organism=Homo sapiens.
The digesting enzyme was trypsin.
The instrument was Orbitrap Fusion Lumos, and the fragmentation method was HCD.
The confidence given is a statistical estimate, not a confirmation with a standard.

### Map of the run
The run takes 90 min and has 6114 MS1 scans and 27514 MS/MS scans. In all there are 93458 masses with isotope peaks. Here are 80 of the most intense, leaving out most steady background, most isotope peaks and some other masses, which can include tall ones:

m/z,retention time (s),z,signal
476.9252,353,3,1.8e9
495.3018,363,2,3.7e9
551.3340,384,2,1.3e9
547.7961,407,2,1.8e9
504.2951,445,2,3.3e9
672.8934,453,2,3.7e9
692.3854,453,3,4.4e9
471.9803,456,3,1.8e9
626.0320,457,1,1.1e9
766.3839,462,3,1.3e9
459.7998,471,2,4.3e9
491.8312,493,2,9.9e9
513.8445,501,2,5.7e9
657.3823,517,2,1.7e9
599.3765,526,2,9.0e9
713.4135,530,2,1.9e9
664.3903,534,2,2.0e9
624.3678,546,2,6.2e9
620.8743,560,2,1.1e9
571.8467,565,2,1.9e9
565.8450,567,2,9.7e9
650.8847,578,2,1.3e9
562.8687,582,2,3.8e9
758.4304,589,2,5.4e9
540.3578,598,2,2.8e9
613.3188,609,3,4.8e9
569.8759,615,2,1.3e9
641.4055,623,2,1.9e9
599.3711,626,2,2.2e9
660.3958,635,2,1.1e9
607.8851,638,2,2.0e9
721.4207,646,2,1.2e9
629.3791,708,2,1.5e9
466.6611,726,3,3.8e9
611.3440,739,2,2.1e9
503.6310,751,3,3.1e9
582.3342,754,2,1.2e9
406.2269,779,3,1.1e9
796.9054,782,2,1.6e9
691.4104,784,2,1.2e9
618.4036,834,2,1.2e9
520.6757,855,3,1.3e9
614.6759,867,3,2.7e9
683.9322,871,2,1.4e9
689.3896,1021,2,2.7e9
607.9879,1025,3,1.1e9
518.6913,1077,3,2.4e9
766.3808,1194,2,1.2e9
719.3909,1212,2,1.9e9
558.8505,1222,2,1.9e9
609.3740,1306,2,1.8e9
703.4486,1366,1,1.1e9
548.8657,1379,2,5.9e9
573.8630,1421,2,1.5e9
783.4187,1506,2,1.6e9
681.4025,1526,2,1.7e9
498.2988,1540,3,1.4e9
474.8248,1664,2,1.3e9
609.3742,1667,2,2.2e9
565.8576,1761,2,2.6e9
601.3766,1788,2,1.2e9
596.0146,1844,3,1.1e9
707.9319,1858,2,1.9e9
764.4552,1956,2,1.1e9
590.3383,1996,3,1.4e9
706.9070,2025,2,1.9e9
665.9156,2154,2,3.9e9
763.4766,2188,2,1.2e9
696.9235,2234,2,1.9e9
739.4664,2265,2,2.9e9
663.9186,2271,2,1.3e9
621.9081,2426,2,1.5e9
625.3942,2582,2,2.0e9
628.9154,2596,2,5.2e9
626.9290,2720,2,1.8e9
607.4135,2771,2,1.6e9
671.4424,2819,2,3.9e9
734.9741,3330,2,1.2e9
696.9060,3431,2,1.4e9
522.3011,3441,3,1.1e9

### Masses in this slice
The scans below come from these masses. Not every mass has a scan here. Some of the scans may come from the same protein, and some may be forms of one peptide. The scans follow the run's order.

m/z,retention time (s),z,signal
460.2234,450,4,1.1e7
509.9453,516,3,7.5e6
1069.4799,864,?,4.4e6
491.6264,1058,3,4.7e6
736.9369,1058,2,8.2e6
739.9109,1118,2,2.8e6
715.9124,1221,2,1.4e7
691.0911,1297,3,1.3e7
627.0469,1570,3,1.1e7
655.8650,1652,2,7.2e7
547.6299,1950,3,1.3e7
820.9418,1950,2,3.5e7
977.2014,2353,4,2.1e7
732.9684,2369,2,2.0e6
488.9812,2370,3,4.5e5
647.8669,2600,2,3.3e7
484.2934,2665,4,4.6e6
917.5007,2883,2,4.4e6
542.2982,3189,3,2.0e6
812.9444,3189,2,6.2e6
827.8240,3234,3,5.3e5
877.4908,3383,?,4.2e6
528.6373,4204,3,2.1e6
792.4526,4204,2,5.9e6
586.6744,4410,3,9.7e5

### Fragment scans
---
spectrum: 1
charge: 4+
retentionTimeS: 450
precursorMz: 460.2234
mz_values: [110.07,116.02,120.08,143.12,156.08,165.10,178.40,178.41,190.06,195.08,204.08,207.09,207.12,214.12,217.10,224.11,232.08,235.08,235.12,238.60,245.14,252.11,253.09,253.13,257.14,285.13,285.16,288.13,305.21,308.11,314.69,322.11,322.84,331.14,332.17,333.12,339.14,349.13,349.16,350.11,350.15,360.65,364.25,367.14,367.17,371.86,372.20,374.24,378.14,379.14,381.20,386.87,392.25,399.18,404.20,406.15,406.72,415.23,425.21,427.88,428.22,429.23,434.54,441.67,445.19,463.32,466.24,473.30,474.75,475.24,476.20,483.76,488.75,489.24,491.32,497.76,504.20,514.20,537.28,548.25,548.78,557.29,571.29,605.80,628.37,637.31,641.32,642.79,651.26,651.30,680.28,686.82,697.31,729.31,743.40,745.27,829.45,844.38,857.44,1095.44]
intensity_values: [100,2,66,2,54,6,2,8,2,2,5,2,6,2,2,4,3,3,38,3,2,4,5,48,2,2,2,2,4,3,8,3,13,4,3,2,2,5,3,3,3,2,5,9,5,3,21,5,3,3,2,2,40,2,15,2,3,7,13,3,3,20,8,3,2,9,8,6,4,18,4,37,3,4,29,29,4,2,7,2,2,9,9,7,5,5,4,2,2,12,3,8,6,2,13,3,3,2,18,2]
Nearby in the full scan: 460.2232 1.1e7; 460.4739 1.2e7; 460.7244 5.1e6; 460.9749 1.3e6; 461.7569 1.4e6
Peptide: (+304.21)-SVHDNHFC(+57.02)AVNPH [0.99]
From: Coronin-2A (CORO2A, Q92828)
Annotation:
110.07,H immonium
120.08,F immonium
156.08,y1
204.08,C(+57.02)A-CO internal
214.12,VN internal
224.11,NH-CO internal
232.08,C(+57.02)A internal
235.12,y2-H2O
252.11,NH internal
253.09,HD internal
253.13,y2
257.14,HF-CO internal
285.13,HF internal
285.16,AVN internal
305.21,whole tag
308.11,FC(+57.02) internal
314.69,b3++
331.14,C(+57.02)AV internal
332.17,b6+++
349.16,y6++
350.15,y3-NH3
364.25,a1
367.14,HDN internal
367.17,y3
372.20,b4++
379.14,FC(+57.02)A internal
381.20,b7+++
392.25,b1
399.18,NHF internal
429.23,b5++
434.54,b8+++
445.19,C(+57.02)AVN internal
463.32,a2
466.24,y4
473.30,b2-H2O
488.75,b6-H2O++
489.24,b6-NH3++
491.32,b2
497.76,b6++
504.20,HDNH internal
514.20,DNHF internal
537.28,y5
548.25,y9++
571.29,b7++
628.37,b3
642.79,b8-NH3++
651.30,b8++
680.28,y6-NH3
686.82,b9++
697.31,y6
743.40,b4
829.45,a5
844.38,y7
857.44,b5

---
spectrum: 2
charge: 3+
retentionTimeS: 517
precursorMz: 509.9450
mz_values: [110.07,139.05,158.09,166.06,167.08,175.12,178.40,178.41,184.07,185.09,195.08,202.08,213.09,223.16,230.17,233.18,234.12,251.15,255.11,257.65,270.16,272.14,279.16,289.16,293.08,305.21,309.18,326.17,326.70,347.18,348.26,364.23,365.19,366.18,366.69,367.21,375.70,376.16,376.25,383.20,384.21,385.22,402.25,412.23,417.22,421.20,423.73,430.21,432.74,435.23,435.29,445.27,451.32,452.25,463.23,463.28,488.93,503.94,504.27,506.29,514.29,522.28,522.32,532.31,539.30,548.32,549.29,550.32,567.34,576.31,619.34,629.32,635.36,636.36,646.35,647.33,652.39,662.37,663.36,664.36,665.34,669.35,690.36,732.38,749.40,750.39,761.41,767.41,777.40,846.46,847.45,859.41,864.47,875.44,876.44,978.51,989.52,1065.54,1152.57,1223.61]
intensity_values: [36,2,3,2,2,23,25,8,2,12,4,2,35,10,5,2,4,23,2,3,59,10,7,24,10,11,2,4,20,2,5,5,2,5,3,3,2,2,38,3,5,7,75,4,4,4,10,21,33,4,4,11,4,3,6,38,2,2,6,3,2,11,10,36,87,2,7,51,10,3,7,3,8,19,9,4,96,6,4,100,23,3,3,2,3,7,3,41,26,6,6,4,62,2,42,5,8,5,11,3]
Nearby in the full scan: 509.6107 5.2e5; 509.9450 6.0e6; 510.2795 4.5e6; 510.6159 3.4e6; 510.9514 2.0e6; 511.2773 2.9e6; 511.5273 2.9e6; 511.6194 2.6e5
Peptide: (+304.21)-ASSNPDLHLNR [0.99]
From: Tetratricopeptide repeat protein 5 (TTC5, Q8N0Z6)
Annotation:
110.07,H immonium
158.09,y1-NH3
175.12,y1
184.07,SN-H2O internal
185.09,PD-CO internal
202.08,SN internal
213.09,PD internal
223.16,LH-CO internal
251.15,LH internal
270.16,y4++
272.14,y2-NH3
289.16,y2
305.21,whole tag
326.17,PDL internal
326.70,y5++
348.26,a1
364.23,LHL internal
365.19,HLN internal
366.18,DLH internal
375.70,y6-NH3++
376.25,b1
384.21,y6++
385.22,y3-NH3
402.25,y3
423.73,y7-H2O++
432.74,y7++
435.29,a2
445.27,b2-H2O
463.23,PDLH internal
463.28,b2
503.94,precursor-H2O+++
504.27,precursor-NH3+++
522.28,y4-NH3
522.32,a3
532.31,b3-H2O
539.30,y4
550.32,b3
576.31,PDLHL internal
635.36,y5-NH3
636.36,a4
646.35,b4-H2O
647.33,b4-NH3
652.39,y5
664.36,b4
690.36,PDLHLN internal
749.40,y6-H2O
750.39,y6-NH3
761.41,b5
767.41,y6
846.46,y7-H2O
847.45,y7-NH3
859.41,b6-NH3
864.47,y7
876.44,b6
978.51,y8
989.52,b7
1065.54,y9
1152.57,y10

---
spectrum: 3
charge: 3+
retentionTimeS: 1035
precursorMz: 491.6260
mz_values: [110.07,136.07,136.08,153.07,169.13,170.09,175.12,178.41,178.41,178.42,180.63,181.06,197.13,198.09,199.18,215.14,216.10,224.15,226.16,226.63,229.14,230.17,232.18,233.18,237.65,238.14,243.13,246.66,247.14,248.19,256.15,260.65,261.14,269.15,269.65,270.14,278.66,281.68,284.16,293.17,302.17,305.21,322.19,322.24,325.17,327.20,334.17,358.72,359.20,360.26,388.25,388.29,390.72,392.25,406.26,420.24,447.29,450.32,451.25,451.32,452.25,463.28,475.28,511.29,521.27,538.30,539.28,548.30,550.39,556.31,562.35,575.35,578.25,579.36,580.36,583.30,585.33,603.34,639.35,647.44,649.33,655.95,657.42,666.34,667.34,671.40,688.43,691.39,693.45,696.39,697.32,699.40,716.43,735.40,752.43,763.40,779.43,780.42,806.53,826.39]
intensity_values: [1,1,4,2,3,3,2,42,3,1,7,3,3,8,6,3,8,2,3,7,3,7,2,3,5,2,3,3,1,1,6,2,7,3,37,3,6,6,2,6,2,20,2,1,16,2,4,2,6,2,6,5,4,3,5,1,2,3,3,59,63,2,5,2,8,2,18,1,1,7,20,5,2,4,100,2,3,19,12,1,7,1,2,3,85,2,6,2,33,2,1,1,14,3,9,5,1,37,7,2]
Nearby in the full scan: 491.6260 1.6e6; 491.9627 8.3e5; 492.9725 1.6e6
Peptide: (+304.21)-M(+15.99)SQLIEK(+304.21) [0.99]
From: DDB1- and CUL4-associated factor 1 (DCAF1, Q9Y4B6)
Annotation:
198.09,SQ-H2O internal
215.14,IE-CO internal
216.10,SQ internal
226.16,y1++
243.13,IE internal
281.68,y2-H2O++
305.21,whole tag
451.32,y1
452.25,b1
475.28,b2-CH4SO
511.29,a2
521.27,b2-H2O
539.28,b2
562.35,y2-H2O
580.36,y2
603.34,b3-CH4SO
639.35,a3
649.33,b3-H2O
667.34,b3
693.45,y3
716.43,b4-CH4SO
752.43,a4
763.40,b4-NH3
780.42,b4
806.53,y4

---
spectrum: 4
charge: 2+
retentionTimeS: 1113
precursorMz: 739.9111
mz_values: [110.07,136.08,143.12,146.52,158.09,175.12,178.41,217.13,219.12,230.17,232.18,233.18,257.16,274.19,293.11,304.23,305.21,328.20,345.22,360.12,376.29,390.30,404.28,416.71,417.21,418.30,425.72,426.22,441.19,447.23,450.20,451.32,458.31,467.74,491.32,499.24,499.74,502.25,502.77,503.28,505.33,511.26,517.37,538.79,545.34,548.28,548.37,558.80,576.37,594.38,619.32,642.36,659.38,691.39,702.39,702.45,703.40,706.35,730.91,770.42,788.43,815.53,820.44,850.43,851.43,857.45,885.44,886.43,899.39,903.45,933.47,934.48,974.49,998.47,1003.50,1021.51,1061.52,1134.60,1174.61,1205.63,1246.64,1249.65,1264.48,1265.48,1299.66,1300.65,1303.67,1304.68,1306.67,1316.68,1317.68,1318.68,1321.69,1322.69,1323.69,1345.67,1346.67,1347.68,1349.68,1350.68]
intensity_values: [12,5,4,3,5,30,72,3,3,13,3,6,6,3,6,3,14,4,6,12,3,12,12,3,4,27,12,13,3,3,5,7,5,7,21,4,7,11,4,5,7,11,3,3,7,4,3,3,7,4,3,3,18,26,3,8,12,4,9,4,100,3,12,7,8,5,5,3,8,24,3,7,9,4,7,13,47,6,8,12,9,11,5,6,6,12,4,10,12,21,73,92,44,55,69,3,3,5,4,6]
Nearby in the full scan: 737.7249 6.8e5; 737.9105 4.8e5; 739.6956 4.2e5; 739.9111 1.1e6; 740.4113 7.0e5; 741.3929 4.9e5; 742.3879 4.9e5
Peptide: unidentified

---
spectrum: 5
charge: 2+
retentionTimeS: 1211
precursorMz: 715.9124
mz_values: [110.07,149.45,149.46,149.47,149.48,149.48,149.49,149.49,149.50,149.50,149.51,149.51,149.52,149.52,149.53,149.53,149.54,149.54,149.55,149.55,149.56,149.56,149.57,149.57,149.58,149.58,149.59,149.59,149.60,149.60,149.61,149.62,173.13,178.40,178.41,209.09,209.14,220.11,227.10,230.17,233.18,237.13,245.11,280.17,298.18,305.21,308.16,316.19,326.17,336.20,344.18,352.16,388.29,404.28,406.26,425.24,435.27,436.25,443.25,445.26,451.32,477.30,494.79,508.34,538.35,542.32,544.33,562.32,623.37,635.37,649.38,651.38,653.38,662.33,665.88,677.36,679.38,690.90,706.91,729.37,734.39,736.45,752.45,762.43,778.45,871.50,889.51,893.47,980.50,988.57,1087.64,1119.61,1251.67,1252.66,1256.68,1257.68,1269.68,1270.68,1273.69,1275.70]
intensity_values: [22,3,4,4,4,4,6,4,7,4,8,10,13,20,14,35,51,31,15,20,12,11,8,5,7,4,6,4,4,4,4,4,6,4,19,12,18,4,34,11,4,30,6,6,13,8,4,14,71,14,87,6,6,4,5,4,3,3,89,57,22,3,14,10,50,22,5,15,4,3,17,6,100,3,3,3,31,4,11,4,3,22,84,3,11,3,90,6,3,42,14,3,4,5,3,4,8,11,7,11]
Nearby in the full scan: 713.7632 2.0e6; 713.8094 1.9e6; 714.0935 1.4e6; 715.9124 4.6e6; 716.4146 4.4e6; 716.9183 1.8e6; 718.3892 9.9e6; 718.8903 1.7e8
Peptide: (+42.01)-TTVVVHVDSK(+304.21) [0.99]
From: DDB1- and CUL4-associated factor 1 (DCAF1, Q9Y4B6)
Annotation:
110.07,H immonium
209.14,VH-CO internal
227.10,b2-H2O
237.13,VH internal
245.11,b2
305.21,whole tag
316.19,a3
326.17,b3-H2O
336.20,VVH internal
344.18,b3
352.16,HVD internal
425.24,b4-H2O
435.27,VVVH internal
436.25,y5-H2O++
443.25,b4
445.26,y5++
451.32,y1
494.79,y6++
538.35,y2
542.32,b5
544.33,y7++
635.37,y3-H2O
651.38,a6
653.38,y3
679.38,b6
706.91,precursor-H2O++
752.45,y4
778.45,b7
871.50,y5-H2O
889.51,y5
893.47,b8
980.50,b9
988.57,y6
1087.64,y7

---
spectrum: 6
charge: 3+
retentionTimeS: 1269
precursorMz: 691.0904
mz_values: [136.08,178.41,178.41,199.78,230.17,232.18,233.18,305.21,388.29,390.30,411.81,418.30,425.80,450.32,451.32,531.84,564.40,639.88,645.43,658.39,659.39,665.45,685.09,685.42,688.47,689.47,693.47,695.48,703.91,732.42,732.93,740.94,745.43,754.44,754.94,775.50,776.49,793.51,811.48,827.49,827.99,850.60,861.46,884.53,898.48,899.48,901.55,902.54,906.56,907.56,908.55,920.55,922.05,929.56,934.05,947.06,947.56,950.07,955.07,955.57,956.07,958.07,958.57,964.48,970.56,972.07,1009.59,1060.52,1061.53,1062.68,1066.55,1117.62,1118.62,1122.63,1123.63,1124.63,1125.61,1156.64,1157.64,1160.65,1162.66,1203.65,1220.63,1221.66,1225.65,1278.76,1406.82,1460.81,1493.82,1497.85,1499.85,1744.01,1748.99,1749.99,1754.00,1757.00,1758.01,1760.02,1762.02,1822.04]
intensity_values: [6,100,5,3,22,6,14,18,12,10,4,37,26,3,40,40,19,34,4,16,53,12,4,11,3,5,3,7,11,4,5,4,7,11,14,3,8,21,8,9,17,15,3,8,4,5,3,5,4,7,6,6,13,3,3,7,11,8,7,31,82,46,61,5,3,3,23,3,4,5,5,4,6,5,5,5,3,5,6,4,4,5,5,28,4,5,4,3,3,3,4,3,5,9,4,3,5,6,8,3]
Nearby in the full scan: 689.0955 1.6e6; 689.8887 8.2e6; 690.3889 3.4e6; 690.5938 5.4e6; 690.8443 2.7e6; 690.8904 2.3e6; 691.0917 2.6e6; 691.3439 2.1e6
Peptide: (+304.21)-IK(+304.21)PDTDQTLK(+304.21) [0.99]
From: Zinc finger protein ubi-d4 (DPF2, Q92785)
Annotation:
305.21,whole tag
390.30,a1
418.30,b1
425.80,b2++
451.32,y1
531.84,b4++
564.40,y2
639.88,b6++
665.45,y3
685.09,precursor-H2O+++
685.42,precursor-NH3+++
703.91,b7++
745.43,b8-H2O++
754.44,b8++
754.94,b8++ 13C
775.50,y4-H2O
776.49,y4-NH3
793.51,y4
827.49,y9++
827.99,y9++ 13C
850.60,b2
908.55,y5
1009.59,y6
1062.68,b4
1203.65,y8-H2O
1221.66,y8
1278.76,b6
1406.82,b7

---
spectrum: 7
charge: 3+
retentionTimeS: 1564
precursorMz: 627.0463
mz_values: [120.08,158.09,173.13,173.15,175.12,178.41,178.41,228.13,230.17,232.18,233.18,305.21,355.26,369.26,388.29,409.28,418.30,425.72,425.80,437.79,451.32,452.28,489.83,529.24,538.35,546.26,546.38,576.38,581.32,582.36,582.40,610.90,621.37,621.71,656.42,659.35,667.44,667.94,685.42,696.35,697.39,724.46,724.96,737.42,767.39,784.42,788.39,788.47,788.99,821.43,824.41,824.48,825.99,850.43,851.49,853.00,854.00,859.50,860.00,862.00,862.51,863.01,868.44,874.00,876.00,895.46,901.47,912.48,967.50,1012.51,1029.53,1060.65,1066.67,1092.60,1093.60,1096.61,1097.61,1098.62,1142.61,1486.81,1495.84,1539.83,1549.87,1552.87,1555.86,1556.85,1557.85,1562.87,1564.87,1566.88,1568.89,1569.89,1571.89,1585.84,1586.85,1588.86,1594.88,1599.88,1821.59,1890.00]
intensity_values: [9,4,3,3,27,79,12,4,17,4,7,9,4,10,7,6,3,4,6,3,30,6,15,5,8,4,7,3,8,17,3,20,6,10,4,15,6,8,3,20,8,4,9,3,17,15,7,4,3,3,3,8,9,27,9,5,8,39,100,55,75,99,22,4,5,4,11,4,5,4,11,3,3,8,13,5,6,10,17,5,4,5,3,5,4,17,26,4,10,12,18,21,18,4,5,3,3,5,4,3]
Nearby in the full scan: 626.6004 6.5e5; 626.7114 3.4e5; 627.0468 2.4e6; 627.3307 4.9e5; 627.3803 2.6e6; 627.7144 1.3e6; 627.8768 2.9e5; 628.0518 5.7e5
Peptide: (+304.21)-K(+304.21)LQLELNQER [0.90]
From: Rho-associated protein kinase 1 (ROCK1, Q13464)
Annotation:
158.09,y1-NH3
175.12,y1
305.21,whole tag
369.26,b1++
425.80,b2++
489.83,b3++
529.24,y4-NH3
546.26,y4
546.38,b4++
610.90,b5++
621.37,precursor-NH3+++
621.71,precursor-NH3+++ 13C
659.35,y5
667.44,b6++
667.94,b6++ 13C
724.46,b7++
788.39,y6
901.47,y7
1012.51,y8-NH3
1029.53,y8
1142.61,y9

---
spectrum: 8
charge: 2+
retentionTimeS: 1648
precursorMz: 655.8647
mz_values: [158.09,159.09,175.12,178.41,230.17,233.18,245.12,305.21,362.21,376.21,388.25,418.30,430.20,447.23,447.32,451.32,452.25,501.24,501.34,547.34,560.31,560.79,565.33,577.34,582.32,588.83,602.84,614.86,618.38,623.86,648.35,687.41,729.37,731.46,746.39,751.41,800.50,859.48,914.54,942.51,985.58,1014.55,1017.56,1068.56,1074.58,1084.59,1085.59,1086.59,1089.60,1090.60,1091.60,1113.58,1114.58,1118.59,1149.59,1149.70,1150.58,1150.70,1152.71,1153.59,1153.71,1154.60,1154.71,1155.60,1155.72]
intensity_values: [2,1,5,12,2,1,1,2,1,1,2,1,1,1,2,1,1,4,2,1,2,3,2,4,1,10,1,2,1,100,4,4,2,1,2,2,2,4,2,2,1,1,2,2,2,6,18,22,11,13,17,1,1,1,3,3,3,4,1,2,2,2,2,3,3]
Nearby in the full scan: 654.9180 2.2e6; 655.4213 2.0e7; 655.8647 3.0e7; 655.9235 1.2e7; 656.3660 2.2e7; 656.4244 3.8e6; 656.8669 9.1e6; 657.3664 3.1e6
Peptide: (+304.21)-M(+15.99)LWLNASR [0.85]
From: FACT complex subunit SSRP1 (SSRP1, Q08945)
Annotation:
158.09,y1-NH3
159.09,W immonium
175.12,y1
245.12,y2-NH3
305.21,whole tag
430.20,y4-NH3
447.23,y4
452.25,b1
501.34,b2-CH4SO
560.31,y5
565.33,b2
623.86,precursor-CH4SO++
687.41,b3-CH4SO
729.37,y6-NH3
746.39,y6
751.41,b3
800.50,b4-CH4SO
859.48,y7
914.54,b5-CH4SO
985.58,b6-CH4SO
1118.59,b7-H2O

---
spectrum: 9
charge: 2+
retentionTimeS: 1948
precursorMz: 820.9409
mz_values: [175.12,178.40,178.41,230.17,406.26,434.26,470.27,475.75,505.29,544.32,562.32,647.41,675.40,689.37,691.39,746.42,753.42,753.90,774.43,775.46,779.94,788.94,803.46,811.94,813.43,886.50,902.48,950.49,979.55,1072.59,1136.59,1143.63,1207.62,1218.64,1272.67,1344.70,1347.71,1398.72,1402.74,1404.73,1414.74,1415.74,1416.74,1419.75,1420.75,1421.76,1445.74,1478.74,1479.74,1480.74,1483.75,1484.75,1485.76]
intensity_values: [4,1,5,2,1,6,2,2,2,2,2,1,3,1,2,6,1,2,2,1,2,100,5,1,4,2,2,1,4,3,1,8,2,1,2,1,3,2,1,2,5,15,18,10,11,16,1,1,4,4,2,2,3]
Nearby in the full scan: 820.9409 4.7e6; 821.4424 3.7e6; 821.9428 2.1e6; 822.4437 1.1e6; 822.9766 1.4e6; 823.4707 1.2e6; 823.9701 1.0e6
Peptide: (+304.21)-EAGLQM(+15.99)FGQLAR [0.90]
From: Ubiquitin conjugation factor E4 A (UBE4A, Q14139)
Annotation:
175.12,y1
406.26,a1
434.26,b1
470.27,y4-NH3
505.29,b2
544.32,y5
562.32,b3
647.41,a4
675.40,b4
691.39,y6
774.43,y7-CH4SO
775.46,a5
788.94,precursor-CH4SO++
803.46,b5
811.94,precursor-H2O++
886.50,b6-CH4SO
902.48,y8-CH4SO
950.49,b6
1072.59,y10-CH4SO
1136.59,y10
1143.63,y11-CH4SO
1207.62,y11
1218.64,b9-CH4SO

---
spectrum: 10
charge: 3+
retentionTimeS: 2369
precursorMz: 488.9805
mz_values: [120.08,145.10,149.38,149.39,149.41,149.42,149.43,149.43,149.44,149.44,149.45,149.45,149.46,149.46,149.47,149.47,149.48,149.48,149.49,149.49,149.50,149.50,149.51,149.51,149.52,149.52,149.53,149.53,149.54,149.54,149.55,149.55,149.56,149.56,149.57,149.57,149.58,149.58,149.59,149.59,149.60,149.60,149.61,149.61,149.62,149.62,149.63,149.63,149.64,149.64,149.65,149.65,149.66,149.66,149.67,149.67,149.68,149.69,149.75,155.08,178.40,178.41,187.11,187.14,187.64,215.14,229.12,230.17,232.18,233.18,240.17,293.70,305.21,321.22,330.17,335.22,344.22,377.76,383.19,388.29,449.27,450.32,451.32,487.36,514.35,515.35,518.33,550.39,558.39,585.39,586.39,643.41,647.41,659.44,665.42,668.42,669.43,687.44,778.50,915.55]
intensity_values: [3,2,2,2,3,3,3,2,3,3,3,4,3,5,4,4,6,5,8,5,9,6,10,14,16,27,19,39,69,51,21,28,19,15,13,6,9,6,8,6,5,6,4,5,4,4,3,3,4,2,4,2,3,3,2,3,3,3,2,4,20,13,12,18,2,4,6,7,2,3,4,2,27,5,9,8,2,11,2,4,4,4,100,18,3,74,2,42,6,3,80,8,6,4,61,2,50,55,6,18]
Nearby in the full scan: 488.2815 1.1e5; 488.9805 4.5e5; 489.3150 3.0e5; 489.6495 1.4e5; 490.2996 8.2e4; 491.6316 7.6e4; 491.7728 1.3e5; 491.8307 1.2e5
Peptide: (+304.21)-PIATIDVK(+304.21) [0.99]
From: DDB1- and CUL4-associated factor 1 (DCAF1, Q9Y4B6)
Annotation:
187.14,TI-CO internal
215.14,TI internal
229.12,ID internal
305.21,whole tag
330.17,TID internal
451.32,y1
487.36,a2
515.35,b2
550.39,y2
558.39,a3
586.39,b3
647.41,y3-H2O
659.44,a4
665.42,y3
669.43,b4-H2O
687.44,b4
778.50,y4
915.55,b6

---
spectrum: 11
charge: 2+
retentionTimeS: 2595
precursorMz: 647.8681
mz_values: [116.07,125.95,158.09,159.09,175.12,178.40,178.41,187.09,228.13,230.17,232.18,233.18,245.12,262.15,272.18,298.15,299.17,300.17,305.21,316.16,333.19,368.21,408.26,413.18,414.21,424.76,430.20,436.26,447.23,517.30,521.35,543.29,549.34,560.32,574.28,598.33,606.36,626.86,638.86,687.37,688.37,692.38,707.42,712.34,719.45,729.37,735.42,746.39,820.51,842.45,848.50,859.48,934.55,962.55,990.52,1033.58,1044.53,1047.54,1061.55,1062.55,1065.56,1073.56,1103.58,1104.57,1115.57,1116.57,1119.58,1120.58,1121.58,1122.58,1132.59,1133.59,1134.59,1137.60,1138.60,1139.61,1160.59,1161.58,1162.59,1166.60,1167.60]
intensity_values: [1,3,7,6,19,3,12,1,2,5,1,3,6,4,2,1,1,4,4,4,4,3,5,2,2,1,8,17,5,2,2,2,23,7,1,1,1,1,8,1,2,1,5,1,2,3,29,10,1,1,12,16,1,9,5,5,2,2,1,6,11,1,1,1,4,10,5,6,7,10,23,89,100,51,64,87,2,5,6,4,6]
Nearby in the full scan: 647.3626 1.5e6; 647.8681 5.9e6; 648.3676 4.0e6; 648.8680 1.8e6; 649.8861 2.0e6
Relative to scan 8, the neutral mass is about 15.99 Da lighter. The peaks in common include scan 8's y1, y4, y5, y6 and y7. Moved by the same mass: that scan's b1 to 436.26, b2 to 549.34, b3 to 735.42.
Peptide: (+304.21)-MLWLNASR [0.99]
From: FACT complex subunit SSRP1 (SSRP1, Q08945)
Annotation:
158.09,y1-NH3
159.09,W immonium
175.12,y1
245.12,y2-NH3
262.15,y2
299.17,LNA internal
305.21,whole tag
316.16,y3-NH3
333.19,y3
408.26,a1
414.21,WLN internal
430.20,y4-NH3
436.26,b1
447.23,y4
521.35,a2
543.29,y5-NH3
549.34,b2
560.32,y5
638.86,precursor-H2O++
707.42,a3
729.37,y6-NH3
735.42,b3
746.39,y6
820.51,a4
842.45,y7-NH3
848.50,b4
859.48,y7
934.55,a5
962.55,b5
1033.58,b6
1103.58,b7-NH3

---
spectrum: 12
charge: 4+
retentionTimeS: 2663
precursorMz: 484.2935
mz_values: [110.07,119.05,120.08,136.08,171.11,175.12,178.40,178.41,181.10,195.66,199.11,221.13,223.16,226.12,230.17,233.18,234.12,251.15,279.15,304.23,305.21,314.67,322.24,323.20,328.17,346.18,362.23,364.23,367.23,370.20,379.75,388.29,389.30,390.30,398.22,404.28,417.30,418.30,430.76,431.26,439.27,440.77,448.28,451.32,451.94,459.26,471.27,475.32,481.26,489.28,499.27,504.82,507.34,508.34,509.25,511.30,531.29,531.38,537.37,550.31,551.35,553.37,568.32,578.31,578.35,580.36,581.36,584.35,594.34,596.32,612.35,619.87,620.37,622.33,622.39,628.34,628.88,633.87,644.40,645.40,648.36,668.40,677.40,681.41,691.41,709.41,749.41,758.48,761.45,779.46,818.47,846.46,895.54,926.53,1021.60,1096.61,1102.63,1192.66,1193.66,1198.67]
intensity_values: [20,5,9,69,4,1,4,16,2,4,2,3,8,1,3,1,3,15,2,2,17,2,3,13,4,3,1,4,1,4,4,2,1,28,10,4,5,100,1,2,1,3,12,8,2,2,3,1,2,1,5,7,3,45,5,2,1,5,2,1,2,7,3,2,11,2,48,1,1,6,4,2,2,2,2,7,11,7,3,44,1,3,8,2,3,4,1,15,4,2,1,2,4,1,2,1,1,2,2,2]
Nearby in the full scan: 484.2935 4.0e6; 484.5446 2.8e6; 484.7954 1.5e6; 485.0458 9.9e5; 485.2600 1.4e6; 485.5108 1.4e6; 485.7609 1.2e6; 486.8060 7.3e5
Peptide: (+304.21)-IYPTFLHLHGK(+304.21) [0.99]
From: FACT complex subunit SSRP1 (SSRP1, Q08945)
Annotation:
110.07,H immonium
120.08,F immonium
136.08,Y immonium
171.11,PT-CO internal
181.10,PT-H2O internal
199.11,PT internal
223.16,LH-CO internal
251.15,LH internal
305.21,whole tag
323.20,y3++
328.17,PTF-H2O internal
346.18,PTF internal
364.23,LHL internal
379.75,y4++
390.30,a1
398.22,FLH internal
418.30,b1
448.28,y5++
451.32,y1
451.94,y9+++
459.26,PTFL internal
499.27,TFLH internal
504.82,y6++
508.34,y2
511.30,FLHL internal
553.37,a2
578.35,y7++
581.36,b2
596.32,PTFLH internal
619.87,y8-H2O++
620.37,y8-NH3++
628.88,y8++
645.40,y3
668.40,y9-H2O++
677.40,y9++
709.41,PTFLHL internal
758.48,y4
761.45,b4-H2O
779.46,b4
895.54,y5
926.53,b5
1021.60,b6-H2O

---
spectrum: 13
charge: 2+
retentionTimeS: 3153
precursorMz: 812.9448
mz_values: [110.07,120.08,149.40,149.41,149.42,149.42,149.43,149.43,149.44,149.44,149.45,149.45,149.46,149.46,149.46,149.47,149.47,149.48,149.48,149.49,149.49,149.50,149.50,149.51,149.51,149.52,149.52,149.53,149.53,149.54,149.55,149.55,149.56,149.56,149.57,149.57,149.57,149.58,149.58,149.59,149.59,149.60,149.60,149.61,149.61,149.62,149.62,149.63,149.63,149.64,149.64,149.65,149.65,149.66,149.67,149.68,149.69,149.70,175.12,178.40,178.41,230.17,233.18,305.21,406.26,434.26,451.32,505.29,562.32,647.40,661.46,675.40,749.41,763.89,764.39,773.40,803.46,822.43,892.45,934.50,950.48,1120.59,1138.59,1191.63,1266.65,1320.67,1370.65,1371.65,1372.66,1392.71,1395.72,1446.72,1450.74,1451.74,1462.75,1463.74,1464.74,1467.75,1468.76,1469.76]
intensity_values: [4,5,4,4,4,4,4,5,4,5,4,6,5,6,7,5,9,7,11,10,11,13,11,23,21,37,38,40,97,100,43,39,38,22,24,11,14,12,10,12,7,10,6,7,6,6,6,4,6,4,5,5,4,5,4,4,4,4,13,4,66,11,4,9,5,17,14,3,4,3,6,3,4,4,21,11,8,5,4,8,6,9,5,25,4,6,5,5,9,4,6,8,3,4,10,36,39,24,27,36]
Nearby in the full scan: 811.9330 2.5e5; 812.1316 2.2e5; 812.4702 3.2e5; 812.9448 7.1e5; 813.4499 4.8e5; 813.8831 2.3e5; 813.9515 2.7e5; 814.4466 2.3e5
Against scan 9, the neutral mass is about 15.99 Da lighter. Shared peaks include that scan's b1, b2, b3, b4, b5 and y1. Shifted by that mass: scan 9's b6 to 934.50, y10 to 1120.59, y11 to 1191.63.
Peptide: (+304.21)-EAGLQMFGQLAR [0.90]
From: Ubiquitin conjugation factor E4 A (UBE4A, Q14139)
Annotation:
120.08,F immonium
175.12,y1
305.21,whole tag
406.26,a1
434.26,b1
505.29,b2
562.32,b3
647.40,a4
675.40,b4
803.46,b5
822.43,y7
934.50,b6
950.48,y8
1120.59,y10
1138.59,b8
1191.63,y11
1266.65,b9

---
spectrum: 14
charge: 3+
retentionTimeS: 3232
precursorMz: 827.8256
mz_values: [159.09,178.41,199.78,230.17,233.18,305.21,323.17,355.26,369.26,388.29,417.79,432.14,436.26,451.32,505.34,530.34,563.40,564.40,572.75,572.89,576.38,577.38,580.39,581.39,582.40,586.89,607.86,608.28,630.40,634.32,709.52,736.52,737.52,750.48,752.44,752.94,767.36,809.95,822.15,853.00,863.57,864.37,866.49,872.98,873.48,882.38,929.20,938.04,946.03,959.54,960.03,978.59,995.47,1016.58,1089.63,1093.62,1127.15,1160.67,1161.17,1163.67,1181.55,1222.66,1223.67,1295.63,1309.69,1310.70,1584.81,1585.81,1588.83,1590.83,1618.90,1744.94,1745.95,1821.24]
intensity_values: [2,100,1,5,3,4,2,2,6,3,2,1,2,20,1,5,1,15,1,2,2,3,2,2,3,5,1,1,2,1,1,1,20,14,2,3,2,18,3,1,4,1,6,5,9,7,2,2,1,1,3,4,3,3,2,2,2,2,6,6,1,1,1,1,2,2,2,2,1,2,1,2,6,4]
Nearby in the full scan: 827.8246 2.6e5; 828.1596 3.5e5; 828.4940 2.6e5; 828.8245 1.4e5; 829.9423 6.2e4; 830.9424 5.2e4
Peptide: (+304.21)-K(+304.21)PPQLSEDDIWLK(+304.21) [0.99]
From: PALM2-AKAP2 fusion protein (PALM2AKAP2, Q9Y2D5)
Annotation:
159.09,W immonium
305.21,whole tag
323.17,PPQ internal
369.26,b1++
417.79,b2++
436.26,PPQL internal
451.32,y1
530.34,b4++
564.40,y2
586.89,b5++
630.40,b6++
709.52,a1
737.52,b1
750.48,y3
752.44,b8++
752.94,b8++ 13C
809.95,b9++
822.15,precursor-NH3+++
863.57,y4
866.49,b10++
872.98,y12++
873.48,y12++ 13C
959.54,b11++
960.03,b11++ 13C
978.59,y5
1093.62,y6
1222.66,y7
1223.67,y7 13C
1309.69,y8
1310.70,y8 13C
1618.90,b9
1744.94,y12

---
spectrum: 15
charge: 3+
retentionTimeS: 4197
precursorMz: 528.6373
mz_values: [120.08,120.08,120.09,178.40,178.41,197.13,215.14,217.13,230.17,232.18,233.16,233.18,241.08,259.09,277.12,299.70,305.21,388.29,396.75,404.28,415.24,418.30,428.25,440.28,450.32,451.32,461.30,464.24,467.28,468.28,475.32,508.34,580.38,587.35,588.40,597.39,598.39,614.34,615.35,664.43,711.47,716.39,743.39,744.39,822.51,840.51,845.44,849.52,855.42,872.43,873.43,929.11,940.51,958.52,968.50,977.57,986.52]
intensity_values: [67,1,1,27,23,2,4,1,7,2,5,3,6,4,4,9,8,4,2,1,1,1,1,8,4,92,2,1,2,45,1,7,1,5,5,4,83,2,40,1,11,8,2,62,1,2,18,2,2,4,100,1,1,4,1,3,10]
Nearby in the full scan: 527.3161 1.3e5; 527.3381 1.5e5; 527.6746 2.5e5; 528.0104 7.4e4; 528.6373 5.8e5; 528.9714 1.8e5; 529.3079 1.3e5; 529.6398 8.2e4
Peptide: (+304.21)-YFEELFK(+304.21) [0.99]
From: Kelch-like protein 11 (KLHL11, Q9NVR0)
Annotation:
120.08,F immonium
241.08,EE-H2O internal
259.09,EE internal
277.12,FE internal
299.70,y2++
305.21,whole tag
440.28,a1
451.32,y1
468.28,b1
580.38,y2-H2O
587.35,a2
598.39,y2
615.35,b2
711.47,y3
716.39,a3
744.39,b3
822.51,y4-H2O
840.51,y4
845.44,a4
855.42,b4-H2O
873.43,b4
958.52,a5
968.50,b5-H2O
986.52,b5

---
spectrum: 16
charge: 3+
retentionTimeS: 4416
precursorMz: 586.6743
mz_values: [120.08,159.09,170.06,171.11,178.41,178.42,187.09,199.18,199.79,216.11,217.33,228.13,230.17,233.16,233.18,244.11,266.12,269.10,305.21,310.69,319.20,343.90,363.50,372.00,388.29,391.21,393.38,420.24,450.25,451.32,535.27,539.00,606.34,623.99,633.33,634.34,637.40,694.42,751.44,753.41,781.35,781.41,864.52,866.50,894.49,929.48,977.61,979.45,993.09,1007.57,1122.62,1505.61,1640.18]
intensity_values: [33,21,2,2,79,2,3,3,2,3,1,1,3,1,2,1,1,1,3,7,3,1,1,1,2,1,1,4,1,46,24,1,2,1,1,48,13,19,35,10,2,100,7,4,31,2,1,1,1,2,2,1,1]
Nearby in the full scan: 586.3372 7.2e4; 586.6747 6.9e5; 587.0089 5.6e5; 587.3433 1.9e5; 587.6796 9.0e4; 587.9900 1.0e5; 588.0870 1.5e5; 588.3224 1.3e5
Peptide: (+304.21)-DDVFIIGGWK(+304.21) [0.99]
From: Kelch-like protein 11 (KLHL11, Q9NVR0)
Annotation:
120.08,F immonium
159.09,W immonium
171.11,IG internal
216.11,GW-CO internal
228.13,IGG internal
244.11,GW internal
305.21,whole tag
310.69,y2-NH3++
319.20,y2++
420.24,b1
451.32,y1
535.27,b2
606.34,a3
634.34,b3
637.40,y2
694.42,y3
751.44,y4
753.41,a4
781.41,b4
864.52,y5
866.50,a5
894.49,b5
977.61,y6
1007.57,b6

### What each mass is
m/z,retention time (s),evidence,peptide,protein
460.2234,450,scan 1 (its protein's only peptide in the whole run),(+304.21)-SVHDNHFC(+57.02)AVNPH,CORO2A (rests on one peptide)
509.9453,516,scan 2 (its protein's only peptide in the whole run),(+304.21)-ASSNPDLHLNR,TTC5 (rests on one peptide)
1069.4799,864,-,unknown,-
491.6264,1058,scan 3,(+304.21)-M(+15.99)SQLIEK(+304.21),DCAF1
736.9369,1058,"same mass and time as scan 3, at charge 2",(+304.21)-M(+15.99)SQLIEK(+304.21),DCAF1
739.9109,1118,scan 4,unknown,-
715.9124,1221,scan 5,(+42.01)-TTVVVHVDSK(+304.21),DCAF1
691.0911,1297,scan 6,(+304.21)-IK(+304.21)PDTDQTLK(+304.21),DPF2
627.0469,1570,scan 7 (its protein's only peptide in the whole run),(+304.21)-K(+304.21)LQLELNQER,ROCK1 (rests on one peptide)
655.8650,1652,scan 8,(+304.21)-M(+15.99)LWLNASR,SSRP1
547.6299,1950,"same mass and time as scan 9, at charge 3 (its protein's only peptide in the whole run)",(+304.21)-EAGLQM(+15.99)FGQLAR,UBE4A (rests on one peptide)
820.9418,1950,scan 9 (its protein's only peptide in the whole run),(+304.21)-EAGLQM(+15.99)FGQLAR,UBE4A (rests on one peptide)
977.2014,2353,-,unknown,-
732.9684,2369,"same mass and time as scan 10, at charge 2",(+304.21)-PIATIDVK(+304.21),DCAF1
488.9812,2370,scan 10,(+304.21)-PIATIDVK(+304.21),DCAF1
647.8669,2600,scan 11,(+304.21)-MLWLNASR,SSRP1
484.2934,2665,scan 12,(+304.21)-IYPTFLHLHGK(+304.21),SSRP1
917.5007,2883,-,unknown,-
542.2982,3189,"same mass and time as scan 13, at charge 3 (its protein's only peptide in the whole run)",(+304.21)-EAGLQMFGQLAR,UBE4A (rests on one peptide)
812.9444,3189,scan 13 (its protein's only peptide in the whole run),(+304.21)-EAGLQMFGQLAR,UBE4A (rests on one peptide)
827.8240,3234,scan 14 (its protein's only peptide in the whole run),(+304.21)-K(+304.21)PPQLSEDDIWLK(+304.21),PALM2AKAP2 (rests on one peptide)
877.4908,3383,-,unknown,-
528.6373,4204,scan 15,(+304.21)-YFEELFK(+304.21),KLHL11
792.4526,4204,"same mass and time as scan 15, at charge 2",(+304.21)-YFEELFK(+304.21),KLHL11
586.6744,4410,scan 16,(+304.21)-DDVFIIGGWK(+304.21),KLHL11

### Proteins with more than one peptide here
- Scans 3, 5 and 10: 3 peptides of DDB1- and CUL4-associated factor 1 (DCAF1, Q9Y4B6). These scans cover residues 2-11, 38-44 and 1344-1351 of its 1507 residues.
- Scans 8, 11 and 12: 2 peptides of FACT complex subunit SSRP1 (SSRP1, Q08945). These scans cover residues 218-228 and 555-562 of its 709 residues.
- Scans 15 and 16: 2 peptides of Kelch-like protein 11 (KLHL11, Q9NVR0). These scans cover residues 284-290 and 609-618 of its 708 residues.